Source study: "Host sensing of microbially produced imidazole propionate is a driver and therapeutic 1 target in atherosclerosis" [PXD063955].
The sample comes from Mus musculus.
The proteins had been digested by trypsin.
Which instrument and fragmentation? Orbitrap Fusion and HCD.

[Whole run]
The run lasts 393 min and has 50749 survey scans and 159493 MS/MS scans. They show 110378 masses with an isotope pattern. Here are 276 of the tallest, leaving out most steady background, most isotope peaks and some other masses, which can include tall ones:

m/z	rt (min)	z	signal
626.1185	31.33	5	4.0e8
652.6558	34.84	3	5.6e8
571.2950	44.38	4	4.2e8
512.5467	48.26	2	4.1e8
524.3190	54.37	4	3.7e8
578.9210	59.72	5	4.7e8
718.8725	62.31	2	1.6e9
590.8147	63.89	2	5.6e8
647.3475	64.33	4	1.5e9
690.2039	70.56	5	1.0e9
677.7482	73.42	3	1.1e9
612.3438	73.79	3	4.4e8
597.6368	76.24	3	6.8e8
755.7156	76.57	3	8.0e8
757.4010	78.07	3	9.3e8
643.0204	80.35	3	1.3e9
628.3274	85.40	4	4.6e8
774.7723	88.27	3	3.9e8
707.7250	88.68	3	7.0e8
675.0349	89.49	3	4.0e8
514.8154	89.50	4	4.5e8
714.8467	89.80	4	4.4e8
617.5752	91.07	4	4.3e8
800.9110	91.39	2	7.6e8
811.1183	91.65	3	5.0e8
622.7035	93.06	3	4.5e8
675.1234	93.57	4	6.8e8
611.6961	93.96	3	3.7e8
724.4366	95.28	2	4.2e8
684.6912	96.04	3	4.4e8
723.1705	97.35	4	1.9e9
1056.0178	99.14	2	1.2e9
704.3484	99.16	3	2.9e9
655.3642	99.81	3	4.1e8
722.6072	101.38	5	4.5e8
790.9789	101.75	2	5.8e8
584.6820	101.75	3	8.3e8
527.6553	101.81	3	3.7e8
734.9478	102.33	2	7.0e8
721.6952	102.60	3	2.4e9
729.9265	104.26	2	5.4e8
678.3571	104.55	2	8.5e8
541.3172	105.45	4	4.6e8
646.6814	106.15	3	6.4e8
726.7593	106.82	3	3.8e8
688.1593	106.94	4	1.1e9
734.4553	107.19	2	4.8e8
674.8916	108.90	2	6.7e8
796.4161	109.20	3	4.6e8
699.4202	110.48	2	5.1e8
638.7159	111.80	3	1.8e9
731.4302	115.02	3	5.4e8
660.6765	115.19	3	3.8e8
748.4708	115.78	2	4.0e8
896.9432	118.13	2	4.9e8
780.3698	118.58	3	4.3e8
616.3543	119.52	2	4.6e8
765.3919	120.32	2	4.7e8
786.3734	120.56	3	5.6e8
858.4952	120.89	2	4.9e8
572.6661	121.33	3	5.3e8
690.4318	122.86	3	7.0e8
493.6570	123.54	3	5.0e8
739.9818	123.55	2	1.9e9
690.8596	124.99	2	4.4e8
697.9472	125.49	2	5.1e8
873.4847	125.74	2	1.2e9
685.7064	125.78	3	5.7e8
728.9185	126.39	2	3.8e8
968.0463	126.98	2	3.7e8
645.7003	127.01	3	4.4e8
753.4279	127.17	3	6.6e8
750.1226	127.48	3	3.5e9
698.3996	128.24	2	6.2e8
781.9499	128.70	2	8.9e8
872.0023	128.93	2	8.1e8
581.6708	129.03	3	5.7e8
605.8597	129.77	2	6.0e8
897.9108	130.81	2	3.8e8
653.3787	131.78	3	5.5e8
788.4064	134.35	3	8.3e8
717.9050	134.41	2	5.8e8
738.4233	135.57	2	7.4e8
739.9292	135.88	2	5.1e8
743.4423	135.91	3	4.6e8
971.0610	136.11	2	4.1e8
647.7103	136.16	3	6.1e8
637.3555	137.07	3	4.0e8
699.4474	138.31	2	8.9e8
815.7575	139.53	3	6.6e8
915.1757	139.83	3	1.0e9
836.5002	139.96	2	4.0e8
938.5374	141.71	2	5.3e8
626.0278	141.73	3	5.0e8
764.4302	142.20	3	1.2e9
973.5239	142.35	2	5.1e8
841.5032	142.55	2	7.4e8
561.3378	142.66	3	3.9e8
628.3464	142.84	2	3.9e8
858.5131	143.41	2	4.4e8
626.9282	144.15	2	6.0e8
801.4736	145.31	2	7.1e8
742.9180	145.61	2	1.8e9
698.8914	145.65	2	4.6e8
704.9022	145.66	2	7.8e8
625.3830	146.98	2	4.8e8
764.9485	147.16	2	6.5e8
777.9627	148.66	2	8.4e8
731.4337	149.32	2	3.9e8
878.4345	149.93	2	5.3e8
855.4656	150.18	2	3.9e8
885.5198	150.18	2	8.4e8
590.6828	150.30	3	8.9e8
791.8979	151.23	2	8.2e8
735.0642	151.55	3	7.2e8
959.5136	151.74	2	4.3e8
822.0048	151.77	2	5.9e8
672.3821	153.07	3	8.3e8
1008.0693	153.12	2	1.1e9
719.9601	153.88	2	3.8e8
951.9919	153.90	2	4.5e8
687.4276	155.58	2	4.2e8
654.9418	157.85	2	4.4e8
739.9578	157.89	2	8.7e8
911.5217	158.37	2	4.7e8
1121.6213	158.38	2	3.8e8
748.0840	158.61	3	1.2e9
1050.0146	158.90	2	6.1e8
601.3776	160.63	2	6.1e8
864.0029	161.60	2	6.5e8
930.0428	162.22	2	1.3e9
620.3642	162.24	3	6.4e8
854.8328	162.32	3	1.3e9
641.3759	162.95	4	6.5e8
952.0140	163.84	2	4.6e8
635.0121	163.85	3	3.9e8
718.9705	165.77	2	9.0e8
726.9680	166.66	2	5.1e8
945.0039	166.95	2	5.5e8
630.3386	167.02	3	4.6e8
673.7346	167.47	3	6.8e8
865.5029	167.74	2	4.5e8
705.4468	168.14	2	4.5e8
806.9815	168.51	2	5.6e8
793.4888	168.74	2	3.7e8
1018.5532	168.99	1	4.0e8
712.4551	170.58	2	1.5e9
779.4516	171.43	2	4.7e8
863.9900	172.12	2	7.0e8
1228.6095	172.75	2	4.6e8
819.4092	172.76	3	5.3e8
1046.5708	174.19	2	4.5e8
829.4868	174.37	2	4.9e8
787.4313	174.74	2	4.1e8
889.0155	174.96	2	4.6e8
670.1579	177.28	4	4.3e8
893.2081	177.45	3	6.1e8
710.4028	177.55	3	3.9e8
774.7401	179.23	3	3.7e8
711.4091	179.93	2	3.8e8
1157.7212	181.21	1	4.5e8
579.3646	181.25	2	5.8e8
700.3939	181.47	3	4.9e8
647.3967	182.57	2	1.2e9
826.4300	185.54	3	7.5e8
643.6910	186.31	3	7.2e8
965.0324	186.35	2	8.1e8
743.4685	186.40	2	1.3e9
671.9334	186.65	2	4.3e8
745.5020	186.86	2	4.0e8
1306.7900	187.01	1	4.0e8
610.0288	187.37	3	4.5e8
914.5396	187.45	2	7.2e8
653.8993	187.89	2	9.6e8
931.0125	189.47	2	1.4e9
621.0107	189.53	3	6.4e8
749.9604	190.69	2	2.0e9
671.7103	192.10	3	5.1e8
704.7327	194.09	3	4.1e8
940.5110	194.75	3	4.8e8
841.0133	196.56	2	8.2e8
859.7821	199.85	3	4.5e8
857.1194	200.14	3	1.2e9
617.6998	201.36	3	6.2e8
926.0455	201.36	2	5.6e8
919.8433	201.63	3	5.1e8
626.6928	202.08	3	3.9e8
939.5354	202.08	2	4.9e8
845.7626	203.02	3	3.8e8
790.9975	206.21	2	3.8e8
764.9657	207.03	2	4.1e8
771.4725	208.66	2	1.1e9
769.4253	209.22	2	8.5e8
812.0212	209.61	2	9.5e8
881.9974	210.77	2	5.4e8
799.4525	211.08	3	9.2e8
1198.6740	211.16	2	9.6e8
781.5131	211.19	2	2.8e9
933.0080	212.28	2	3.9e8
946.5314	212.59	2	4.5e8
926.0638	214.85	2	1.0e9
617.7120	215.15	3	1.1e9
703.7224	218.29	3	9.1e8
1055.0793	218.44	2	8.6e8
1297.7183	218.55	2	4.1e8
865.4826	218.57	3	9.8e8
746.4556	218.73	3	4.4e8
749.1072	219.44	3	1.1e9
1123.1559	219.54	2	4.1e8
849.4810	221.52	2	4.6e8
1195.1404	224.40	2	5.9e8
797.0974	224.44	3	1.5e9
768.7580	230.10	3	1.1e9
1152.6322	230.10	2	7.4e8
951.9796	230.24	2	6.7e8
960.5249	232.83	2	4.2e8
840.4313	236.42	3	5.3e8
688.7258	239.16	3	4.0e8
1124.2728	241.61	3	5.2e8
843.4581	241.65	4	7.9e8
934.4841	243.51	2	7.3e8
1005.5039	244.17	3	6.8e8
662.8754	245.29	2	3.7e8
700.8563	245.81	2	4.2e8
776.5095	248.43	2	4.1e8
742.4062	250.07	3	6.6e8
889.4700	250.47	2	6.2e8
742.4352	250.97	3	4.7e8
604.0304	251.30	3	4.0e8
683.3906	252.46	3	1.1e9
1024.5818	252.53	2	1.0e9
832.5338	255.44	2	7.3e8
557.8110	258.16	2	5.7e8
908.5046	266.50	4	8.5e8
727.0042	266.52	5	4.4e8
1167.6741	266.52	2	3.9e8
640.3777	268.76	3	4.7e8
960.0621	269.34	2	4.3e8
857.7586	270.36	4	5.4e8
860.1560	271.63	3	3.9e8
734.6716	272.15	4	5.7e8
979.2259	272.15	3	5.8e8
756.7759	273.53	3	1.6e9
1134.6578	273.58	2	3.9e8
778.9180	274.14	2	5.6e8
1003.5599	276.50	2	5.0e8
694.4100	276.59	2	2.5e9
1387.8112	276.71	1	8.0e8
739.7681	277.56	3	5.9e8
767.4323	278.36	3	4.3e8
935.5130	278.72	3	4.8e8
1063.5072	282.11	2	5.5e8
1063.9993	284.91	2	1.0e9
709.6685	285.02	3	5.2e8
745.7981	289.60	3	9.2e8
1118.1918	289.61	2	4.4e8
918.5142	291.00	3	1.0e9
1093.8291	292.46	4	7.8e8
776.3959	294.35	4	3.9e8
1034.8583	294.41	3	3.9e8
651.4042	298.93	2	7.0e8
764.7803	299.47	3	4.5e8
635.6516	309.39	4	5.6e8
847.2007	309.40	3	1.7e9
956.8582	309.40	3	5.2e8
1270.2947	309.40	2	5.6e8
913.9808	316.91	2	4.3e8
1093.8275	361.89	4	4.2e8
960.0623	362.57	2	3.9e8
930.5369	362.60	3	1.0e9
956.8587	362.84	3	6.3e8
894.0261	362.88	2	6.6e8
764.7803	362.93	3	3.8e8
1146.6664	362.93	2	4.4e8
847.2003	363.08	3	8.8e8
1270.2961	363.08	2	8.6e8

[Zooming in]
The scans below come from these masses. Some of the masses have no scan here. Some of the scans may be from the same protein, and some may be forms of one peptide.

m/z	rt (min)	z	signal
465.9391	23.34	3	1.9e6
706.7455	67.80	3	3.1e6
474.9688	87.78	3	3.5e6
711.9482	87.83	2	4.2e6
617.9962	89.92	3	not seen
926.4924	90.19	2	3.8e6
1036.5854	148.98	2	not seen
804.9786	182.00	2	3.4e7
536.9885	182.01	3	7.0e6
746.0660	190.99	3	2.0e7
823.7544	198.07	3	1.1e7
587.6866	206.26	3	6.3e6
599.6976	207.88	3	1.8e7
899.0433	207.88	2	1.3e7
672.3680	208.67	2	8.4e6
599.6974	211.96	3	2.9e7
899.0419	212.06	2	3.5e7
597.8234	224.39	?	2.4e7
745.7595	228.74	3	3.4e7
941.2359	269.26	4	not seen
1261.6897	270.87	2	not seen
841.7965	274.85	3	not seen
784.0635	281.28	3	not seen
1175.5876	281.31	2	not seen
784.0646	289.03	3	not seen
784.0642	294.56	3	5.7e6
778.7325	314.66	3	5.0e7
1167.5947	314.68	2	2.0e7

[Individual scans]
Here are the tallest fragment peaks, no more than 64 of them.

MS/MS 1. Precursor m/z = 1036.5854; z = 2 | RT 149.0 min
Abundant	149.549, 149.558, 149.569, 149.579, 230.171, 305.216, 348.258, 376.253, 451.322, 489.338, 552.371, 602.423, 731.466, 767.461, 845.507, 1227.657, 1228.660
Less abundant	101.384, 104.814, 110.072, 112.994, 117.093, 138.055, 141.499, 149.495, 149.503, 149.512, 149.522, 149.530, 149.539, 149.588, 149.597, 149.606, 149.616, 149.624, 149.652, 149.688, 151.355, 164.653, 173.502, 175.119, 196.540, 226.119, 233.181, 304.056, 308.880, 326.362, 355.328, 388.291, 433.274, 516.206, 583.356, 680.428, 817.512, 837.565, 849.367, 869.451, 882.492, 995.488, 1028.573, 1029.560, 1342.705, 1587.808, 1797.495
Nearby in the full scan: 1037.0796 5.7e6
Assignments: 451.322 -> y1 +K[TMTpro], 552.371 -> y2 +T, 680.428 -> y3 +Q, 767.461 -> y4 +S, 882.492 -> y5 +D, 1029.560 -> y6 +F, 1227.657 -> y8 +PT, 376.253 -> b1 +[TMTpro]-A, 489.338 -> b2 +L, 602.423 -> b3 +I, 731.466 -> b4 +E, 845.507 -> b5 +N, 348.258 -> a1, 817.512 -> a5, 305.216 -> tag ion, 1228.660 -> y8 isotope
Proposed sequence: [TMTpro]-ALIENPTFDSQTK[TMTpro], 0.99
Source protein: DNA topoisomerase 2-alpha (Top2a, Q01320)

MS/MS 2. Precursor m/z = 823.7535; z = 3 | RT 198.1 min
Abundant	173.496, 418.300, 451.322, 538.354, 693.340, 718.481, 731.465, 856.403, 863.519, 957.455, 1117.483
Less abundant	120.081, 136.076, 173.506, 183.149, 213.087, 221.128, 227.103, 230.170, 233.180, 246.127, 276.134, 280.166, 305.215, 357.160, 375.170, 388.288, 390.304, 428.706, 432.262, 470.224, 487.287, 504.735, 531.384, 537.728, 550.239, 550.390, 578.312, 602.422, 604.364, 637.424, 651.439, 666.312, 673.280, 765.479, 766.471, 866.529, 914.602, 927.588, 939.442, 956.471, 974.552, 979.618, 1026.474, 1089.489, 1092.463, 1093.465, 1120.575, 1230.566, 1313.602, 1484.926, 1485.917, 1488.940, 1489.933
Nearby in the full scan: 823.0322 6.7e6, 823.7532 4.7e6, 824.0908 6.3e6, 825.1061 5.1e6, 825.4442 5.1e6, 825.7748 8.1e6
Assignments: 451.322 -> y1 +K[TMTpro], 538.354 -> y2 +S, 651.439 -> y3 +L, 766.471 -> y4 +D, 863.519 -> y5 +P, 432.262 -> y5²⁺, 578.312 -> b3 +[TMTpro]-SGE, 693.340 -> b4 +D, 856.403 -> b5 +Y, 957.455 -> b6 +T, 1117.483 -> b7 +C[Carbamidomethyl], 1230.566 -> b8 +I, 974.552 -> y6-NH3, 487.287 -> y6-H2O²⁺, 939.442 -> b6-H2O, 1313.602 -> b9-H2O, 1089.489 -> a7, 213.087 -> PD internal, 276.134 -> FQ internal, 357.160 -> TC[Carbamidomethyl]I-H2O internal, 375.170 -> TC[Carbamidomethyl]I internal, 120.081 -> imm F, 136.076 -> imm Y, 305.215 -> tag ion
Proposed sequence: [TMTpro]-SGEDYTC[Carbamidomethyl]ITFQPDLSK[TMTpro], 0.99
Source protein: DNA topoisomerase 2-alpha (Top2a, Q01320)

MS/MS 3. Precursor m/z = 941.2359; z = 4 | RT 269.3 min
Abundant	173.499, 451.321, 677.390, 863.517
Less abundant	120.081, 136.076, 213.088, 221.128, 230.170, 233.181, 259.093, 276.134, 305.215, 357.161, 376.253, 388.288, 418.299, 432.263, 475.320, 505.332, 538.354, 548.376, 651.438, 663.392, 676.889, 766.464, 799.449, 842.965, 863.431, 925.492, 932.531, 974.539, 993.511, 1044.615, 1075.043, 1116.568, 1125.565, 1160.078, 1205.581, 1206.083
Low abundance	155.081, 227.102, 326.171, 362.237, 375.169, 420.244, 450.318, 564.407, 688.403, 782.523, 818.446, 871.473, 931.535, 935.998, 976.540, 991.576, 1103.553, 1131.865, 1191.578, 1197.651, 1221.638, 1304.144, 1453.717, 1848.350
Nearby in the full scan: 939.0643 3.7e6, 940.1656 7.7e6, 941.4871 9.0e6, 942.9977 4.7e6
Compared with scan 2, the neutral mass is about 1292.68 Da heavier. Shared peaks include that scan's y1, y2, y3, y4, y5 and y5²⁺.
Assignments: 451.321 -> y1 +K[TMTpro], 538.354 -> y2 +S, 651.438 -> y3 +L, 766.464 -> y4 +D, 863.517 -> y5 +P, 432.263 -> y5²⁺, 991.576 -> y6 +Q, 676.889 -> y9²⁺ +ITF, 376.253 -> b1 +[TMTpro]-A, 677.390 -> b7²⁺, 799.449 -> b9²⁺ +PF, 842.965 -> b10²⁺ +S, 871.473 -> b11²⁺ +G, 935.998 -> b12²⁺ +E, 993.511 -> b13²⁺ +D, 1075.043 -> b14²⁺ +Y, 1125.565 -> b15²⁺ +T, 1205.581 -> b16²⁺ +C[Carbamidomethyl], 1116.568 -> b15-H2O²⁺, 1304.144 -> b18-NH3²⁺, 213.088 -> PD internal, 276.134 -> FQ internal, 326.171 -> PDL internal, 357.161 -> TC[Carbamidomethyl]I-H2O internal, 375.169 -> TC[Carbamidomethyl]I internal, 120.081 -> imm F, 136.076 -> imm Y, 305.215 -> tag ion, 1206.083 -> b16²⁺ isotope
Proposed sequence: [TMTpro]-AGDMELK[TMTpro]PFSGEDYTC[Carbamidomethyl]ITFQPDLSK[TMTpro], 0.99
Source protein: DNA topoisomerase 2-alpha (Top2a, Q01320)

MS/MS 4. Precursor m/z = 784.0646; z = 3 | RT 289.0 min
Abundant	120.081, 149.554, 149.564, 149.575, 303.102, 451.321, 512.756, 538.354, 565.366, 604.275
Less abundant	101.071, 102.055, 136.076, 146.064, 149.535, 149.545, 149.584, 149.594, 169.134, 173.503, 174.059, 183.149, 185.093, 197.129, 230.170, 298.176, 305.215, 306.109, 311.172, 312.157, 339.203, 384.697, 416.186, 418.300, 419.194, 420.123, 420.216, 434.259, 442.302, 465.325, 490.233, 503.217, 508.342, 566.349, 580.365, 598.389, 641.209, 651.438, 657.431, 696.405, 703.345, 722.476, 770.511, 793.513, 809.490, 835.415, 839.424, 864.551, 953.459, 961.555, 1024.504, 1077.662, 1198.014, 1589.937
Assignments: 451.321 -> y1 +K[TMTpro], 565.366 -> y2 +N, 696.405 -> y3 +M, 809.490 -> y4 +L, 174.059 -> b1 +[Acetyl]-M, 303.102 -> b2 +E, 416.186 -> b3 +L, 503.217 -> b4 +S, 146.064 -> a1, 298.176 -> LSP internal, 311.172 -> PVN internal, 339.203 -> PLQ internal, 101.071 -> imm Q, 102.055 -> imm E, 305.215 -> tag ion
Proposed sequence: [Acetyl]-MELSPLQPVNENM[Oxidation]LMNK[TMTpro], 0.99
Source protein: DNA topoisomerase 2-alpha (Top2a, Q01320)

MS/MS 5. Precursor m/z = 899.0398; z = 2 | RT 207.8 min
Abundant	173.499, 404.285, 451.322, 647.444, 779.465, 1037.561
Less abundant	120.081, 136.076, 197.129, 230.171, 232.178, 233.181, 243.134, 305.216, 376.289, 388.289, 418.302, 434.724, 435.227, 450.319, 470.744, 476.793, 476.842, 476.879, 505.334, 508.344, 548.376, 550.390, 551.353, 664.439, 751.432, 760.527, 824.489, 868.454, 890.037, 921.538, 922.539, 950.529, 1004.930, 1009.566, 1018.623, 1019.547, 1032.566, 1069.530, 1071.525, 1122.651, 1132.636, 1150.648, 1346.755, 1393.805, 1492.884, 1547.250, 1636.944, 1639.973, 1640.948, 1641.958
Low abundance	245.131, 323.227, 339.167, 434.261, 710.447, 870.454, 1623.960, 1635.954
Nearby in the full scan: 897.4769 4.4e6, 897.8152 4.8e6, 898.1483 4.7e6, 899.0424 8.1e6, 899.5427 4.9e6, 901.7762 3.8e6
Assignments: 451.322 -> y1 +K[TMTpro], 550.390 -> y2 +V, 647.444 -> y3 +P, 760.527 -> y4 +L, 1018.623 -> y7 +GNS, 1393.805 -> y10 +FLN[Deamidated], 404.285 -> b1 +[TMTpro]-V, 551.353 -> b2 +F, 664.439 -> b3 +L, 779.465 -> b4 +N[Deamidated], 950.529 -> b6 +GN, 1037.561 -> b7 +S, 1150.648 -> b8 +L, 1019.547 -> b7-H2O, 1132.636 -> b8-H2O, 376.289 -> a1, 922.539 -> a6, 1009.566 -> a7, 1122.651 -> a8, 890.037 -> precursor-H2O²⁺, 197.129 -> PV internal, 120.081 -> imm F, 305.216 -> tag ion
Proposed sequence: [TMTpro]-VFLN[Deamidated]GNSLPVK[TMTpro], 0.99
Source protein: DNA topoisomerase 2-alpha (Top2a, Q01320)

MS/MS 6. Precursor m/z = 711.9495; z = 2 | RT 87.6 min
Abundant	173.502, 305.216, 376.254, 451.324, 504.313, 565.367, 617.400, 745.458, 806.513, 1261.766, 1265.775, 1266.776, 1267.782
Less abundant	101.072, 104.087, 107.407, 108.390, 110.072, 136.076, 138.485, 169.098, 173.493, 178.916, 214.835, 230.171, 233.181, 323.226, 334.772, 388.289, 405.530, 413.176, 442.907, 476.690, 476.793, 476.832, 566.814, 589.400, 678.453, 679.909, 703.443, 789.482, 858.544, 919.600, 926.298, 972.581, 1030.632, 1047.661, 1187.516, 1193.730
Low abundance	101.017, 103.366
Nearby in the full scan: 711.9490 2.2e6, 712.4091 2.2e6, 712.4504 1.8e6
Assignments: 451.324 -> y1 +K[TMTpro], 565.367 -> y2 +N, 678.453 -> y3 +L, 806.513 -> y4 +Q, 919.600 -> y5 +I, 1047.661 -> y6 +Q, 376.254 -> b1 +[TMTpro]-A, 504.313 -> b2 +Q, 617.400 -> b3 +I, 745.458 -> b4 +Q, 858.544 -> b5 +L, 972.581 -> b6 +N, 789.482 -> y4-NH3, 1030.632 -> y6-NH3, 589.400 -> a3, 703.443 -> precursor-NH3²⁺, 101.072 -> imm Q, 305.216 -> tag ion
Proposed sequence: [TMTpro]-AQIQLNK[TMTpro], 0.99
Source protein: DNA topoisomerase 2-alpha (Top2a, Q01320)

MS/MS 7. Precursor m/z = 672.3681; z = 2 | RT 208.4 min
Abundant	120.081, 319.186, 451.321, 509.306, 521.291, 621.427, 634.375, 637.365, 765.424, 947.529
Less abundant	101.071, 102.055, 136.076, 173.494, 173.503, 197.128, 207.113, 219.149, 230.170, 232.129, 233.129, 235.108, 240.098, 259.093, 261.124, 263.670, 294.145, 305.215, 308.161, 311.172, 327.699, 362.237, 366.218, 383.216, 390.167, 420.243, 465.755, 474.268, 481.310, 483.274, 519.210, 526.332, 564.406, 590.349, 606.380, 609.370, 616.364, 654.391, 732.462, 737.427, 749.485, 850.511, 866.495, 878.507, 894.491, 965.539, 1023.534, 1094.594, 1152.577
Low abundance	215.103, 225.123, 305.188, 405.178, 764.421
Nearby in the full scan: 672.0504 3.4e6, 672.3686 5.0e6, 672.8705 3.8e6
Assignments: 232.129 -> y2 +VN, 362.237 -> b1 +[TMTpro]-G, 509.306 -> b2 +F, 637.365 -> b3 +Q, 765.424 -> b4 +Q, 878.507 -> b5 +I, 965.539 -> b6 +S, 215.103 -> y2-NH3, 947.529 -> b6-H2O, 1094.594 -> b7-H2O, 481.310 -> a2, 609.370 -> a3, 737.427 -> a4, 850.511 -> a5, 101.071 -> imm Q, 120.081 -> imm F, 305.215 -> tag ion
Proposed sequence: [TMTpro]-GFQQISFVN, 0.99
Source protein: DNA topoisomerase 2-alpha (Top2a, Q01320) (or a close relative)

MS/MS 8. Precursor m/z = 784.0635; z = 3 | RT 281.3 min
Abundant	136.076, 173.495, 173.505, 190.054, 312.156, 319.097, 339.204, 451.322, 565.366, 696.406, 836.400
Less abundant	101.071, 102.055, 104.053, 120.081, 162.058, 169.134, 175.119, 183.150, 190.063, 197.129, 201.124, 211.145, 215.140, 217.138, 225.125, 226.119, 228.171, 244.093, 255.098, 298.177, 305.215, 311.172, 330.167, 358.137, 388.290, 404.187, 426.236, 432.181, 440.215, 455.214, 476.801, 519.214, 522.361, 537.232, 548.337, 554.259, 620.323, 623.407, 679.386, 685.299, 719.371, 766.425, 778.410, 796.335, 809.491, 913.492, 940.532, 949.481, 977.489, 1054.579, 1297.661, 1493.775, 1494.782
The same precursor as scan 4, but 8 min earlier. A modification may sit on another residue here, which would move the fragments between the two sites. Recurring here: that scan's y1, y2, y3 and y4.
Assignments: 451.322 -> y1 +K[TMTpro], 565.366 -> y2 +N, 696.406 -> y3 +M, 809.491 -> y4 +L, 940.532 -> y5 +M, 1054.579 -> y6 +N, 1297.661 -> y8 +NE, 1493.775 -> y10 +PV, 190.054 -> b1 +[Acetyl]-M[Oxidation], 319.097 -> b2 +E, 432.181 -> b3 +L, 519.214 -> b4 +S, 548.337 -> y2-NH3, 679.386 -> y3-NH3, 255.098 -> b2-CH4SO, 455.214 -> b4-CH4SO, 162.058 -> a1, 404.187 -> a3, 169.134 -> PV-CO internal, 183.150 -> PL-CO internal, 197.129 -> PV internal, 201.124 -> LS internal, 211.145 -> PL internal, 226.119 -> QP internal, 244.093 -> NE internal, 298.177 -> LSP internal, 311.172 -> PVN internal, 312.156 -> ELS-H2O internal, 330.167 -> ELS internal, 339.204 -> PLQ internal, 358.137 -> NEN internal, 426.236 -> SPLQ internal, 440.215 -> PVNE internal, 554.259 -> PVNEN internal, 685.299 -> PVNENM internal, 101.071 -> imm Q, 102.055 -> imm E, 104.053 -> imm M, 305.215 -> tag ion, 1494.782 -> y10 isotope
Proposed sequence: [Acetyl]-M[Oxidation]ELSPLQPVNENMLMNK[TMTpro], 0.99
Source protein: DNA topoisomerase 2-alpha (Top2a, Q01320)

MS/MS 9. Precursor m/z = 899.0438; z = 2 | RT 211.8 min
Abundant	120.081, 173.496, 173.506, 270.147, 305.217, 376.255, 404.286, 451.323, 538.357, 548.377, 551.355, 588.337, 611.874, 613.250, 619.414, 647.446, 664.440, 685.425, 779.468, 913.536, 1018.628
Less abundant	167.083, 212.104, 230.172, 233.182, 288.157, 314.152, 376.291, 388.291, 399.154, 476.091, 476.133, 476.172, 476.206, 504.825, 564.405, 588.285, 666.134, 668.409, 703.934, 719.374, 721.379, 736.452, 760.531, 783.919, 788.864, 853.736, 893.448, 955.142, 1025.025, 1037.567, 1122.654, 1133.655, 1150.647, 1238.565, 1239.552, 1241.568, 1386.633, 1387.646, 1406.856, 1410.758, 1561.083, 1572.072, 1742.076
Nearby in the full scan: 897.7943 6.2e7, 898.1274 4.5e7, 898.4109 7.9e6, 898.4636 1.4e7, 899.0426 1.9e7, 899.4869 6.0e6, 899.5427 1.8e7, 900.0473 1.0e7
The same precursor as scan 5, but 4 min later. Shared peaks include scan 5's b3, b4, b7, b8, y1, y3, y4 and y7.
Assignments: 451.323 -> y1 +K[TMTpro], 647.446 -> y3 +PV, 760.531 -> y4 +L, 1018.628 -> y7 +GNS, 1133.655 -> y8 +N[Deamidated], 404.286 -> b1 +[TMTpro]-V, 551.355 -> b2 +F, 664.440 -> b3 +L, 779.468 -> b4 +N[Deamidated], 1037.567 -> b7 +GNS, 1150.647 -> b8 +L, 376.291 -> a1, 1122.654 -> a8, 120.081 -> imm F, 305.217 -> tag ion
Proposed sequence: [TMTpro]-VFLN[Deamidated]GNSLPVK[TMTpro], 0.98
Source protein: DNA topoisomerase 2-alpha (Top2a, Q01320)

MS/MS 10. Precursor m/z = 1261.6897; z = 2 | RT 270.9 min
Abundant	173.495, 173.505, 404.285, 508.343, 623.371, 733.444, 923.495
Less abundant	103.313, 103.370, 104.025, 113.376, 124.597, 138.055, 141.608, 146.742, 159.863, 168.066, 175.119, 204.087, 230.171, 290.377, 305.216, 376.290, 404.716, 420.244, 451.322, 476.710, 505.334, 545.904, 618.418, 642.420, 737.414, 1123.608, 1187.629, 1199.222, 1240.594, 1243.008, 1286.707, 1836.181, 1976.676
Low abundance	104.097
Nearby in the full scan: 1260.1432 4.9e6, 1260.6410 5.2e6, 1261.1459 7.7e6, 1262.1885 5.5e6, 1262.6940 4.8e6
Assignments: 451.322 -> y1 +K[TMTpro], 508.343 -> y2 +G, 623.371 -> y3 +N[Deamidated], 737.414 -> y4 +N, 923.495 -> y5 +W, 1123.608 -> y7 +SI, 404.285 -> b1 +[TMTpro]-V, 505.334 -> b2 +T, 618.418 -> b3 +I, 733.444 -> b4 +D, 1187.629 -> b8, 1286.707 -> b9 +V, 376.290 -> a1, 305.216 -> tag ion
Proposed sequence: [TMTpro]-VTIDPENNVISIWNN[Deamidated]GK[TMTpro], 0.99
Source protein: DNA topoisomerase 2-alpha (Top2a, Q01320)

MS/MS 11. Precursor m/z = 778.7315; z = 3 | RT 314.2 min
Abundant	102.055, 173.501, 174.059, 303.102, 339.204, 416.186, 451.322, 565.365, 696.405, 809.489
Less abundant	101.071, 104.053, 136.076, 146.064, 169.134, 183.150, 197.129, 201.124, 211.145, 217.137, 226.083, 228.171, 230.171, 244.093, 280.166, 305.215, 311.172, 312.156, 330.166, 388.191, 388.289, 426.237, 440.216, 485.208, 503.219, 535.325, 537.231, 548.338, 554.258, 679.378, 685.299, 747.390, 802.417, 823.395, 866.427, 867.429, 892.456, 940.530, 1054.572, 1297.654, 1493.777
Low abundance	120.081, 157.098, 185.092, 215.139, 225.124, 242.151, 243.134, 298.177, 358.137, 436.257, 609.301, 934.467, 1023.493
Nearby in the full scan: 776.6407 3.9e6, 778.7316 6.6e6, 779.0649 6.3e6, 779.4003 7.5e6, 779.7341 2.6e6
Compared with scan 8, this peptide measures about 16.00 Da lighter. The peaks in common include scan 8's y1, y2, y3, y4, y5, y6, y8 and y10. Moved by the same mass: that scan's b1 to 174.059, b2 to 303.102, b3 to 416.186, b4 to 503.219.
Assignments: 451.322 -> y1 +K[TMTpro], 565.365 -> y2 +N, 696.405 -> y3 +M, 809.489 -> y4 +L, 940.530 -> y5 +M, 1054.572 -> y6 +N, 1297.654 -> y8 +NE, 1493.777 -> y10 +PV, 747.390 -> y10²⁺, 174.059 -> b1 +[Acetyl]-M, 303.102 -> b2 +E, 416.186 -> b3 +L, 503.219 -> b4 +S, 548.338 -> y2-NH3, 679.378 -> y3-NH3, 802.417 -> y11-H2O²⁺, 485.208 -> b4-H2O, 146.064 -> a1, 388.191 -> a3, 157.098 -> SP-CO internal, 169.134 -> PV-CO internal, 183.150 -> PL-CO internal, 185.092 -> SP internal, 197.129 -> PV internal, 201.124 -> LS internal, 211.145 -> PL internal, 215.139 -> EL-CO internal, 225.124 -> EL-H2O internal, 226.083 -> NE-H2O internal, 242.151 -> LQ internal, 243.134 -> EL internal, 244.093 -> NE internal, 280.166 -> LSP-H2O internal, 298.177 -> LSP internal, 311.172 -> PVN internal, 312.156 -> ELS-H2O internal, 330.166 -> ELS internal, 339.204 -> PLQ internal, 358.137 -> NEN internal, 426.237 -> SPLQ internal, 436.257 -> PLQP internal, 440.216 -> PVNE internal, 535.325 -> PLQPV internal, 554.258 -> PVNEN internal, 685.299 -> PVNENM internal, 101.071 -> imm Q, 102.055 -> imm E, 104.053 -> imm M, 305.215 -> tag ion
Proposed sequence: [Acetyl]-MELSPLQPVNENMLMNK[TMTpro], 0.99
Source protein: DNA topoisomerase 2-alpha (Top2a, Q01320)

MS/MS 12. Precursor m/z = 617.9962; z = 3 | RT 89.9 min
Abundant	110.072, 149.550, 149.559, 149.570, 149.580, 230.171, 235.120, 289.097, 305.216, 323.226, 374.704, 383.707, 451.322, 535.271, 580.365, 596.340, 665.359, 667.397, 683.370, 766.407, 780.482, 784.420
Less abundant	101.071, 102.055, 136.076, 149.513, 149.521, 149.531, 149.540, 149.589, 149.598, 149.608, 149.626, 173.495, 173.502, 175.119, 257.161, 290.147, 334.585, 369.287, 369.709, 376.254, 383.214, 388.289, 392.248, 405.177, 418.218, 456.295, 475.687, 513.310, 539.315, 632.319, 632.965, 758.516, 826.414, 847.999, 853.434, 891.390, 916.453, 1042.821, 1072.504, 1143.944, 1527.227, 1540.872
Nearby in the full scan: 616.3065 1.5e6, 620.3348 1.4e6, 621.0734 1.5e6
Assignments: 451.322 -> y1 +K[TMTpro], 580.365 -> y2 +E, 667.397 -> y3 +S, 780.482 -> y4 +L, 392.248 -> b1 +[TMTpro]-S, 539.315 -> b2 +F, 596.340 -> b3 +G, 683.370 -> b4 +S, 784.420 -> b5 +T, 1072.504 -> b7 +C[Carbamidomethyl]Q, 665.359 -> b4-H2O, 766.407 -> b5-H2O, 101.071 -> imm Q, 102.055 -> imm E, 305.216 -> tag ion
Proposed sequence: [TMTpro]-SFGSTC[Carbamidomethyl]QLSEK[TMTpro], 0.99
Source protein: DNA topoisomerase 2-alpha (Top2a, Q01320)

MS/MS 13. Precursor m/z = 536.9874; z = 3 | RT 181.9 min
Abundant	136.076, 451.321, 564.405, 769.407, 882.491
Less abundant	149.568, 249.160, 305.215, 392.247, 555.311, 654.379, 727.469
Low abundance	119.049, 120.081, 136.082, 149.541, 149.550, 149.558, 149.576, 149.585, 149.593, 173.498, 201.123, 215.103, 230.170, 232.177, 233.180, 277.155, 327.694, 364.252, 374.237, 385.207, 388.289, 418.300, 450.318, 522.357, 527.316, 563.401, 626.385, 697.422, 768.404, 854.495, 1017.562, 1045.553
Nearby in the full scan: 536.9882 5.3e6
Assignments: 451.321 -> y1 +K[TMTpro], 564.405 -> y2 +L, 727.469 -> y3 +Y, 392.247 -> b1 +[TMTpro]-S, 555.311 -> b2 +Y, 654.379 -> b3 +V, 769.407 -> b4 +D, 882.491 -> b5 +L, 1045.553 -> b6 +Y, 364.252 -> a1, 527.316 -> a2, 626.385 -> a3, 854.495 -> a5, 1017.562 -> a6, 215.103 -> VD internal, 249.160 -> LY-CO internal, 277.155 -> LY internal, 136.076 -> imm Y, 305.215 -> tag ion
Proposed sequence: [TMTpro]-SYVDLYLK[TMTpro], 0.99
Source protein: DNA topoisomerase 2-alpha (Top2a, Q01320)

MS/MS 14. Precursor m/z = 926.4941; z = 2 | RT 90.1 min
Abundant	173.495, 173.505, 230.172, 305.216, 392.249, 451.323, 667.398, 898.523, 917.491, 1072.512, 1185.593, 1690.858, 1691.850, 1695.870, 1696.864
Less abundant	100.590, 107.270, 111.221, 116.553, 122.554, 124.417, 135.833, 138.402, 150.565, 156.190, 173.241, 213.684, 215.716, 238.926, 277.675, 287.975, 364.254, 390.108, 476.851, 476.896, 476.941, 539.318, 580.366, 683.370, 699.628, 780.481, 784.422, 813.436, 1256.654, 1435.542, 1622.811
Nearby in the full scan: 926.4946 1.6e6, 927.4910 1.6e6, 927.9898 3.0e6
Same neutral mass as scan 12, in a different charge state and at about the same time. Shared peaks include scan 12's b2, b4, b5, b7, y1, y2, y3 and y4.
Assignments: 451.323 -> y1 +K[TMTpro], 580.366 -> y2 +E, 667.398 -> y3 +S, 780.481 -> y4 +L, 1256.654 -> y8, 392.249 -> b1 +[TMTpro]-S, 539.318 -> b2 +F, 683.370 -> b4 +GS, 784.422 -> b5 +T, 1072.512 -> b7 +C[Carbamidomethyl]Q, 1185.593 -> b8 +L, 364.254 -> a1, 917.491 -> precursor-H2O²⁺, 305.216 -> tag ion
Proposed sequence: [TMTpro]-SFGSTC[Carbamidomethyl]QLSEK[TMTpro], 0.99
Source protein: DNA topoisomerase 2-alpha (Top2a, Q01320)

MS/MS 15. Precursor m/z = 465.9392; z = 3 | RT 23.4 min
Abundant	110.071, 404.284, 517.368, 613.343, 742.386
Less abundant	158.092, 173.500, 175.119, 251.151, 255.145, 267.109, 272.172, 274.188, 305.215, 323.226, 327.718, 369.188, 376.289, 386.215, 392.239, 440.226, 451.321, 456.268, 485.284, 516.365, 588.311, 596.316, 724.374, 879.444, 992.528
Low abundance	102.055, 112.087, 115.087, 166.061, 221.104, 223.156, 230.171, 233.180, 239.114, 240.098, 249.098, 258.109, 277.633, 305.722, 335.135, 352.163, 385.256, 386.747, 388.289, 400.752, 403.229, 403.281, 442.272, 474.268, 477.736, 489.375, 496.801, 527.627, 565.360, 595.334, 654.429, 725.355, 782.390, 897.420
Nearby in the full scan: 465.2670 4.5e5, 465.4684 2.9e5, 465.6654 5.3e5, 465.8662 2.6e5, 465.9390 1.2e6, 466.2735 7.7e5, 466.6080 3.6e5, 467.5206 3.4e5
Assignments: 175.119 -> y1 +R, 272.172 -> y2 +P, 386.215 -> y3 +N, 485.284 -> y4 +V, 613.343 -> y5 +Q, 742.386 -> y6 +E, 879.444 -> y7 +H, 440.226 -> y7²⁺, 992.528 -> y8 +I, 404.284 -> b1 +[TMTpro]-V, 517.368 -> b2 +I, 654.429 -> b3 +H, 327.718 -> b3²⁺, 392.239 -> b4²⁺ +E, 456.268 -> b5²⁺ +Q, 158.092 -> y1-NH3, 255.145 -> y2-NH3, 369.188 -> y3-NH3, 596.316 -> y5-NH3, 724.374 -> y6-H2O, 725.355 -> y6-NH3, 496.801 -> b6-H2O²⁺, 376.289 -> a1, 489.375 -> a2, 223.156 -> IH-CO internal, 239.114 -> HE-CO internal, 240.098 -> EQ-H2O internal, 249.098 -> HE-H2O internal, 251.151 -> IH internal, 258.109 -> EQ internal, 267.109 -> HE internal, 102.055 -> imm E, 110.071 -> imm H, 112.087 -> imm R-NH3, 305.215 -> tag ion
Proposed sequence: [TMTpro]-VIHEQVNPR, 0.99
Source protein: DNA topoisomerase 2-alpha (Top2a, Q01320)

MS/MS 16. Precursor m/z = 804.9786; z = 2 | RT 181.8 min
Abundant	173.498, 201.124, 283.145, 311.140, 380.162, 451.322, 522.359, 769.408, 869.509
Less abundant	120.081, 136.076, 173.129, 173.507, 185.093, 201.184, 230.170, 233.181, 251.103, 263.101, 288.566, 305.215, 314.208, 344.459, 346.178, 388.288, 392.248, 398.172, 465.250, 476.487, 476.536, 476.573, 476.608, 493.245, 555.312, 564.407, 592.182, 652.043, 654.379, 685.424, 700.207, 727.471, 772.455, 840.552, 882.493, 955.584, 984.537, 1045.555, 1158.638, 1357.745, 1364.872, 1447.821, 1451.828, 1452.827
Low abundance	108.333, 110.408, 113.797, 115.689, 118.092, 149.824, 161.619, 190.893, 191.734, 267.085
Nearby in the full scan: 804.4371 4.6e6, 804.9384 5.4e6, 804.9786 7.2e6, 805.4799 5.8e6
Same neutral mass as scan 13, at another charge and at about the same time. Shared peaks include that scan's b2, b3, b4, b5, b6, y1, y2 and y3.
Assignments: 451.322 -> y1 +K[TMTpro], 564.407 -> y2 +L, 727.471 -> y3 +Y, 840.552 -> y4 +L, 955.584 -> y5 +D, 392.248 -> b1 +[TMTpro]-S, 555.312 -> b2 +Y, 654.379 -> b3 +V, 769.408 -> b4 +D, 882.493 -> b5 +L, 1045.555 -> b6 +Y, 1158.638 -> b7 +L, 136.076 -> imm Y, 305.215 -> tag ion
Proposed sequence: [TMTpro]-SYVDLYLK[TMTpro], 0.99
Source protein: DNA topoisomerase 2-alpha (Top2a, Q01320)

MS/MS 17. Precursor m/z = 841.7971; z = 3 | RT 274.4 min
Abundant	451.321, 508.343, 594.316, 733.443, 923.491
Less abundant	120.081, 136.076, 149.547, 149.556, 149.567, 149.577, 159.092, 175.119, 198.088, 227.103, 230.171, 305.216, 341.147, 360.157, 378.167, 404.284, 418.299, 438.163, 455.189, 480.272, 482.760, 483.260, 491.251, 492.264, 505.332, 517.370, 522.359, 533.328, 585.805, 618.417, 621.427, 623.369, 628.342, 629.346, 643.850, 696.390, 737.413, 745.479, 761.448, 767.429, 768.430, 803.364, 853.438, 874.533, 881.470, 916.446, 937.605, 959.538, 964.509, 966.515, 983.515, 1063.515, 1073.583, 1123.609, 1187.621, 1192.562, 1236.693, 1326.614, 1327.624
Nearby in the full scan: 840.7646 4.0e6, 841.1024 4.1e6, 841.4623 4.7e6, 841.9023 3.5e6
Assignments: 451.321 -> y1 +K[TMTpro], 508.343 -> y2 +G, 623.369 -> y3 +N[Deamidated], 737.413 -> y4 +N, 923.491 -> y5 +W, 1123.609 -> y7 +SI, 1236.693 -> y8 +I, 404.284 -> b1 +[TMTpro]-V, 505.332 -> b2 +T, 618.417 -> b3 +I, 733.443 -> b4 +D, 959.538 -> b6 +PE, 1073.583 -> b7 +N, 1187.621 -> b8 +N, 341.147 -> PEN internal, 455.189 -> PENN internal, 159.092 -> imm W, 305.216 -> tag ion
Proposed sequence: [TMTpro]-VTIDPENNVISIWNN[Deamidated]GK[TMTpro] via the M+1 peak, 0.90
Source protein: DNA topoisomerase 2-alpha (Top2a, Q01320)

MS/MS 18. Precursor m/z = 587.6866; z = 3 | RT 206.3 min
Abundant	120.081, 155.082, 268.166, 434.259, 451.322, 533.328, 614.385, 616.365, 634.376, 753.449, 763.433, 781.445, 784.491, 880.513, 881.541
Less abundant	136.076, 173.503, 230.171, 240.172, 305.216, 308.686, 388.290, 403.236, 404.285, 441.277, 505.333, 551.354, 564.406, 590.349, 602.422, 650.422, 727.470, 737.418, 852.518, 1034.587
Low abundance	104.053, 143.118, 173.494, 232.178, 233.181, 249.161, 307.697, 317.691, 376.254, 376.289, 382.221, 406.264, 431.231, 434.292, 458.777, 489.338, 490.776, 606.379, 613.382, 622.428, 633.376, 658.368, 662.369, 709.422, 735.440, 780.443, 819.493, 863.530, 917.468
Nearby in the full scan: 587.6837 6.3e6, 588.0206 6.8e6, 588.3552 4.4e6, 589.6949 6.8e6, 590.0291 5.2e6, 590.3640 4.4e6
Assignments: 451.322 -> y1 +K[TMTpro], 614.385 -> y2 +Y, 307.697 -> y2²⁺, 727.470 -> y3 +L, 784.491 -> y4 +G, 881.541 -> y5 +P, 441.277 -> y5²⁺, 434.259 -> b1 +[TMTpro]-E, 533.328 -> b2 +V, 634.376 -> b3 +T, 781.445 -> b4 +F, 880.513 -> b5 +V, 1034.587 -> b7 +PG, 434.292 -> y1-NH3, 616.365 -> b3-H2O, 763.433 -> b4-H2O, 406.264 -> a1, 505.333 -> a2, 606.379 -> a3, 753.449 -> a4, 852.518 -> a5, 155.082 -> PG internal, 268.166 -> PGL internal, 431.231 -> PGLY internal, 120.081 -> imm F, 136.076 -> imm Y, 305.216 -> tag ion
Proposed sequence: [TMTpro]-EVTFVPGLYK[TMTpro], 0.99
Source protein: DNA topoisomerase 2-alpha (Top2a, Q01320) (or a close relative)

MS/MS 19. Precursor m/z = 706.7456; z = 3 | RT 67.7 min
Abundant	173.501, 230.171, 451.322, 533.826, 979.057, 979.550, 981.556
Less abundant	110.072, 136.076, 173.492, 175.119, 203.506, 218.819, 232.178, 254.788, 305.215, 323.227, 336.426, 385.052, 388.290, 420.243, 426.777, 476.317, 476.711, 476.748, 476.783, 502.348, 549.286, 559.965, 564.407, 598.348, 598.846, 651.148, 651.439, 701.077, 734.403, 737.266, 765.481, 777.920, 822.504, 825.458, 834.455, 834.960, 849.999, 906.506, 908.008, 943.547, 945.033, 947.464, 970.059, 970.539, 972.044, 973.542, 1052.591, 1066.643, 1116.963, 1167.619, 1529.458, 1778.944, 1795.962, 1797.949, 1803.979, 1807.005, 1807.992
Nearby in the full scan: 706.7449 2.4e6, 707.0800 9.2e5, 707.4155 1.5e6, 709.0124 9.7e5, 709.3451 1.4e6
Assignments: 451.322 -> y1 +K[TMTpro], 564.407 -> y2 +L, 651.439 -> y3 +S, 765.481 -> y4 +N, 822.504 -> y5 +G, 1052.591 -> y7 +ET, 1167.619 -> y8 +D, 849.999 -> y10²⁺ +K[TMTpro]V, 420.243 -> b1 +[TMTpro]-D, 426.777 -> b2²⁺ +K[TMTpro], 476.317 -> b3²⁺ +V, 1066.643 -> b4 +D, 533.826 -> b4²⁺, 598.348 -> b5²⁺ +E, 734.403 -> b8²⁺ +TGN, 777.920 -> b9²⁺ +S, 834.455 -> b10²⁺ +L, 825.458 -> b10-H2O²⁺, 701.077 -> precursor-NH3³⁺, 305.215 -> tag ion, 598.846 -> b5²⁺ isotope, 834.960 -> b10²⁺ isotope
Proposed sequence: [TMTpro]-DK[TMTpro]VDETGNSLK[TMTpro], 0.99
Source protein: DNA topoisomerase 2-alpha (Top2a, Q01320)

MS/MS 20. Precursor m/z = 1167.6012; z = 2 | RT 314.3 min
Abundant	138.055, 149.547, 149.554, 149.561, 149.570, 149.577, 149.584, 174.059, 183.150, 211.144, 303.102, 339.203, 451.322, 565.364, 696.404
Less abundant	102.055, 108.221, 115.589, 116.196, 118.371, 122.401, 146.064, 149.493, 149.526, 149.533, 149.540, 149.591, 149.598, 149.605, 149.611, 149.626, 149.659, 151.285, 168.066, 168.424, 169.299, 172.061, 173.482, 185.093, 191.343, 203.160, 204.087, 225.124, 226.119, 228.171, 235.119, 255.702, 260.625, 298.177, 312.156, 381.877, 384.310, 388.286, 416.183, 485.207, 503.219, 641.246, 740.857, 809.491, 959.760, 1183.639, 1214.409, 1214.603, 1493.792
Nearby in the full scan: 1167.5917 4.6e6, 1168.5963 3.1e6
The same neutral mass as scan 11, at another charge and at about the same time. Shared peaks include scan 11's b2, b3, b4, y1, y2, y3, y4 and y10.
Assignments: 451.322 -> y1 +K[TMTpro], 565.364 -> y2 +N, 696.404 -> y3 +M, 809.491 -> y4 +L, 1493.792 -> y10, 174.059 -> b1 +[Acetyl]-M, 303.102 -> b2 +E, 416.183 -> b3 +L, 503.219 -> b4 +S, 485.207 -> b4-H2O, 146.064 -> a1, 298.177 -> LSP internal, 339.203 -> PLQ internal, 102.055 -> imm E
Proposed sequence: [Acetyl]-MELSPLQPVNENMLMNK[TMTpro], 0.90
Source protein: DNA topoisomerase 2-alpha (Top2a, Q01320)

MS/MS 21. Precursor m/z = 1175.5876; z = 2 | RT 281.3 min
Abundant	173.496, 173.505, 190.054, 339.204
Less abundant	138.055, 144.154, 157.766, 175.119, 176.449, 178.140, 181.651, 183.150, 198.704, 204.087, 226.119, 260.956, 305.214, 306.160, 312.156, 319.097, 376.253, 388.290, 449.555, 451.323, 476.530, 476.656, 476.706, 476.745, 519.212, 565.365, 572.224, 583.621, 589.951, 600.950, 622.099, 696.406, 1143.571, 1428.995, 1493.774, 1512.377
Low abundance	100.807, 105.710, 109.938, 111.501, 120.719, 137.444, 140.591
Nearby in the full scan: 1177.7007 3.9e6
The same neutral mass as scan 8, at another charge and at about the same time. Shared peaks include that scan's b1, b2, b4, y1, y2, y3 and y10.
Assignments: 451.323 -> y1 +K[TMTpro], 565.365 -> y2 +N, 696.406 -> y3 +M, 1493.774 -> y10, 190.054 -> b1 +[Acetyl]-M[Oxidation], 319.097 -> b2 +E, 519.212 -> b4 +LS, 339.204 -> PLQ internal, 305.214 -> tag ion
Proposed sequence: [Acetyl]-M[Oxidation]ELSPLQPVNENMLMNK[TMTpro], 0.90
Source protein: DNA topoisomerase 2-alpha (Top2a, Q01320)

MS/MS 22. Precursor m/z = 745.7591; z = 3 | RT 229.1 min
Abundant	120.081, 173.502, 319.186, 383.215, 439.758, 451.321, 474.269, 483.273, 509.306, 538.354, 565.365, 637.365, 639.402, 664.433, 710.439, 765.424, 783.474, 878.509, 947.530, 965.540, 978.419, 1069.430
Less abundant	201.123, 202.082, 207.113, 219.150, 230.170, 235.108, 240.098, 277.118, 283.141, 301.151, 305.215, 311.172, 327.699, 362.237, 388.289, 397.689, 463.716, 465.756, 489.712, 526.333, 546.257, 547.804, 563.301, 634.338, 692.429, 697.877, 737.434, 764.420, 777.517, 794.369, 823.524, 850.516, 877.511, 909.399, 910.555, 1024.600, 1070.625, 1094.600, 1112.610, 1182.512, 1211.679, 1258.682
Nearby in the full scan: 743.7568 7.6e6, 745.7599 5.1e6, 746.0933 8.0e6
Relative to scan 7, the neutral mass is about 891.53 Da heavier. The peaks in common include scan 7's b1, b2, b3, b4, b5 and b6.
Assignments: 451.321 -> y1 +K[TMTpro], 538.354 -> y2 +S, 639.402 -> y3 +T, 710.439 -> y4 +A, 823.524 -> y5 +I, 910.555 -> y6 +S, 1024.600 -> y7 +N, 362.237 -> b1 +[TMTpro]-G, 509.306 -> b2 +F, 637.365 -> b3 +Q, 765.424 -> b4 +Q, 878.509 -> b5 +I, 965.540 -> b6 +S, 1112.610 -> b7 +F, 1211.679 -> b8 +V, 692.429 -> y4-H2O, 947.530 -> b6-H2O, 1094.600 -> b7-H2O, 737.434 -> a4, 850.516 -> a5, 201.123 -> IS internal, 202.082 -> NS internal, 207.113 -> SF-CO internal, 235.108 -> SF internal, 283.141 -> VNS-H2O internal, 301.151 -> VNS internal, 120.081 -> imm F, 305.215 -> tag ion
Proposed sequence: [TMTpro]-GFQQISFVNSIATSK[TMTpro], 0.99
Source protein: DNA topoisomerase 2-alpha (Top2a, Q01320)

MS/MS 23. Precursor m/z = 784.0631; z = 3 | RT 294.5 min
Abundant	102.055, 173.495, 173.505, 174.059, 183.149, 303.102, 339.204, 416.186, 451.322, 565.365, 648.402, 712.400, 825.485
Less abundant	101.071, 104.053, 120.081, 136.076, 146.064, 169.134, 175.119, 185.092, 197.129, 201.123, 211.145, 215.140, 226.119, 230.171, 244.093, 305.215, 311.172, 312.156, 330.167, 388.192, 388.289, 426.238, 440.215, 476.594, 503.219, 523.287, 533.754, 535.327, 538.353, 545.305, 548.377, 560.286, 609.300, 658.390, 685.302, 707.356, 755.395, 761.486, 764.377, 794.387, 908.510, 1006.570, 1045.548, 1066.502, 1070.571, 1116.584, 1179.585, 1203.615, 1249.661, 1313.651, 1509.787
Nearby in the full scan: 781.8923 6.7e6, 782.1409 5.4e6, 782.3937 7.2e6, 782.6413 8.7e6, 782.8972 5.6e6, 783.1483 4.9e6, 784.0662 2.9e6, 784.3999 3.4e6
Same precursor as scan 4, but 6 min later. A modification may sit on another residue here, which would move the fragments between the two sites. Recurring here: scan 4's b1, b2, b3, b4, y1 and y2.
Assignments: 451.322 -> y1 +K[TMTpro], 565.365 -> y2 +N, 712.400 -> y3 +M[Oxidation], 825.485 -> y4 +L, 1070.571 -> y6 +NM, 1313.651 -> y8 +NE, 1509.787 -> y10 +PV, 755.395 -> y10²⁺, 174.059 -> b1 +[Acetyl]-M, 303.102 -> b2 +E, 416.186 -> b3 +L, 503.219 -> b4 +S, 648.402 -> y3-CH4SO, 761.486 -> y4-CH4SO, 1006.570 -> y6-CH4SO, 1249.661 -> y8-CH4SO, 146.064 -> a1, 388.192 -> a3, 311.172 -> PVN internal, 312.156 -> ELS-H2O internal, 330.167 -> ELS internal, 339.204 -> PLQ internal, 426.238 -> SPLQ internal, 440.215 -> PVNE internal, 535.327 -> PLQPV internal, 685.302 -> PVNENM internal, 101.071 -> imm Q, 102.055 -> imm E, 104.053 -> imm M, 305.215 -> tag ion
Proposed sequence: [Acetyl]-MELSPLQPVNENMLM[Oxidation]NK[TMTpro], 0.99
Source protein: DNA topoisomerase 2-alpha (Top2a, Q01320)

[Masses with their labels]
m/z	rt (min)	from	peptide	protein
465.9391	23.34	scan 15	[TMTpro]-VIHEQVNPR	Top2a
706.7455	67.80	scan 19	[TMTpro]-DK[TMTpro]VDETGNSLK[TMTpro]	Top2a
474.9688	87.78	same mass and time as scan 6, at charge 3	[TMTpro]-AQIQLNK[TMTpro]	Top2a
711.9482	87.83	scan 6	[TMTpro]-AQIQLNK[TMTpro]	Top2a
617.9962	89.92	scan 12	[TMTpro]-SFGSTC[Carbamidomethyl]QLSEK[TMTpro]	Top2a
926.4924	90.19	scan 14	[TMTpro]-SFGSTC[Carbamidomethyl]QLSEK[TMTpro]	Top2a
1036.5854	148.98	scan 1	[TMTpro]-ALIENPTFDSQTK[TMTpro]	Top2a
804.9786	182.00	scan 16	[TMTpro]-SYVDLYLK[TMTpro]	Top2a
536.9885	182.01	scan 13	[TMTpro]-SYVDLYLK[TMTpro]	Top2a
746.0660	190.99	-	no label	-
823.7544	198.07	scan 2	[TMTpro]-SGEDYTC[Carbamidomethyl]ITFQPDLSK[TMTpro]	Top2a
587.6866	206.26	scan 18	[TMTpro]-EVTFVPGLYK[TMTpro]	Top2a (or a close relative)
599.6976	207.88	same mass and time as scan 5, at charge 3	[TMTpro]-VFLN[Deamidated]GNSLPVK[TMTpro]	Top2a
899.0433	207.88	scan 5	[TMTpro]-VFLN[Deamidated]GNSLPVK[TMTpro]	Top2a
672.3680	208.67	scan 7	[TMTpro]-GFQQISFVN	Top2a (or a close relative)
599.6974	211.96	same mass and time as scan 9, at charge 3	[TMTpro]-VFLN[Deamidated]GNSLPVK[TMTpro]	Top2a
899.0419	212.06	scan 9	[TMTpro]-VFLN[Deamidated]GNSLPVK[TMTpro]	Top2a
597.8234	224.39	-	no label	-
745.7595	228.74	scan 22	[TMTpro]-GFQQISFVNSIATSK[TMTpro]	Top2a
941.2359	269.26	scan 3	[TMTpro]-AGDMELK[TMTpro]PFSGEDYTC[Carbamidomethyl]ITFQPDLSK[TMTpro]	Top2a
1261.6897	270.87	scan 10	[TMTpro]-VTIDPENNVISIWNN[Deamidated]GK[TMTpro]	Top2a
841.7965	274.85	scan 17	[TMTpro]-VTIDPENNVISIWNN[Deamidated]GK[TMTpro] via the M+1 peak	Top2a
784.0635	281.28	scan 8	[Acetyl]-M[Oxidation]ELSPLQPVNENMLMNK[TMTpro]	Top2a
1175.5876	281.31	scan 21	[Acetyl]-M[Oxidation]ELSPLQPVNENMLMNK[TMTpro]	Top2a
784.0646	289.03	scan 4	[Acetyl]-MELSPLQPVNENM[Oxidation]LMNK[TMTpro]	Top2a
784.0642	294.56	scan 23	[Acetyl]-MELSPLQPVNENMLM[Oxidation]NK[TMTpro]	Top2a
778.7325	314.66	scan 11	[Acetyl]-MELSPLQPVNENMLMNK[TMTpro]	Top2a
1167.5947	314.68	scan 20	[Acetyl]-MELSPLQPVNENMLMNK[TMTpro]	Top2a

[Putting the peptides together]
- Scans 1, 2, 3, 4, 5, 6, 7, 8, 9, 10, 11, 12, 13, 14, 15, 16, 17, 18, 19, 20, 21, 22 and 23: 14 peptides of DNA topoisomerase 2-alpha (Top2a, Q01320). These scans cover residues 1-17, 73-82, 106-122, 200-224, 254-264, 268-295, 306-320, 365-377, 386-396 and 418-424 of its 1528 residues. 2 of the peptides could also come from a close relative.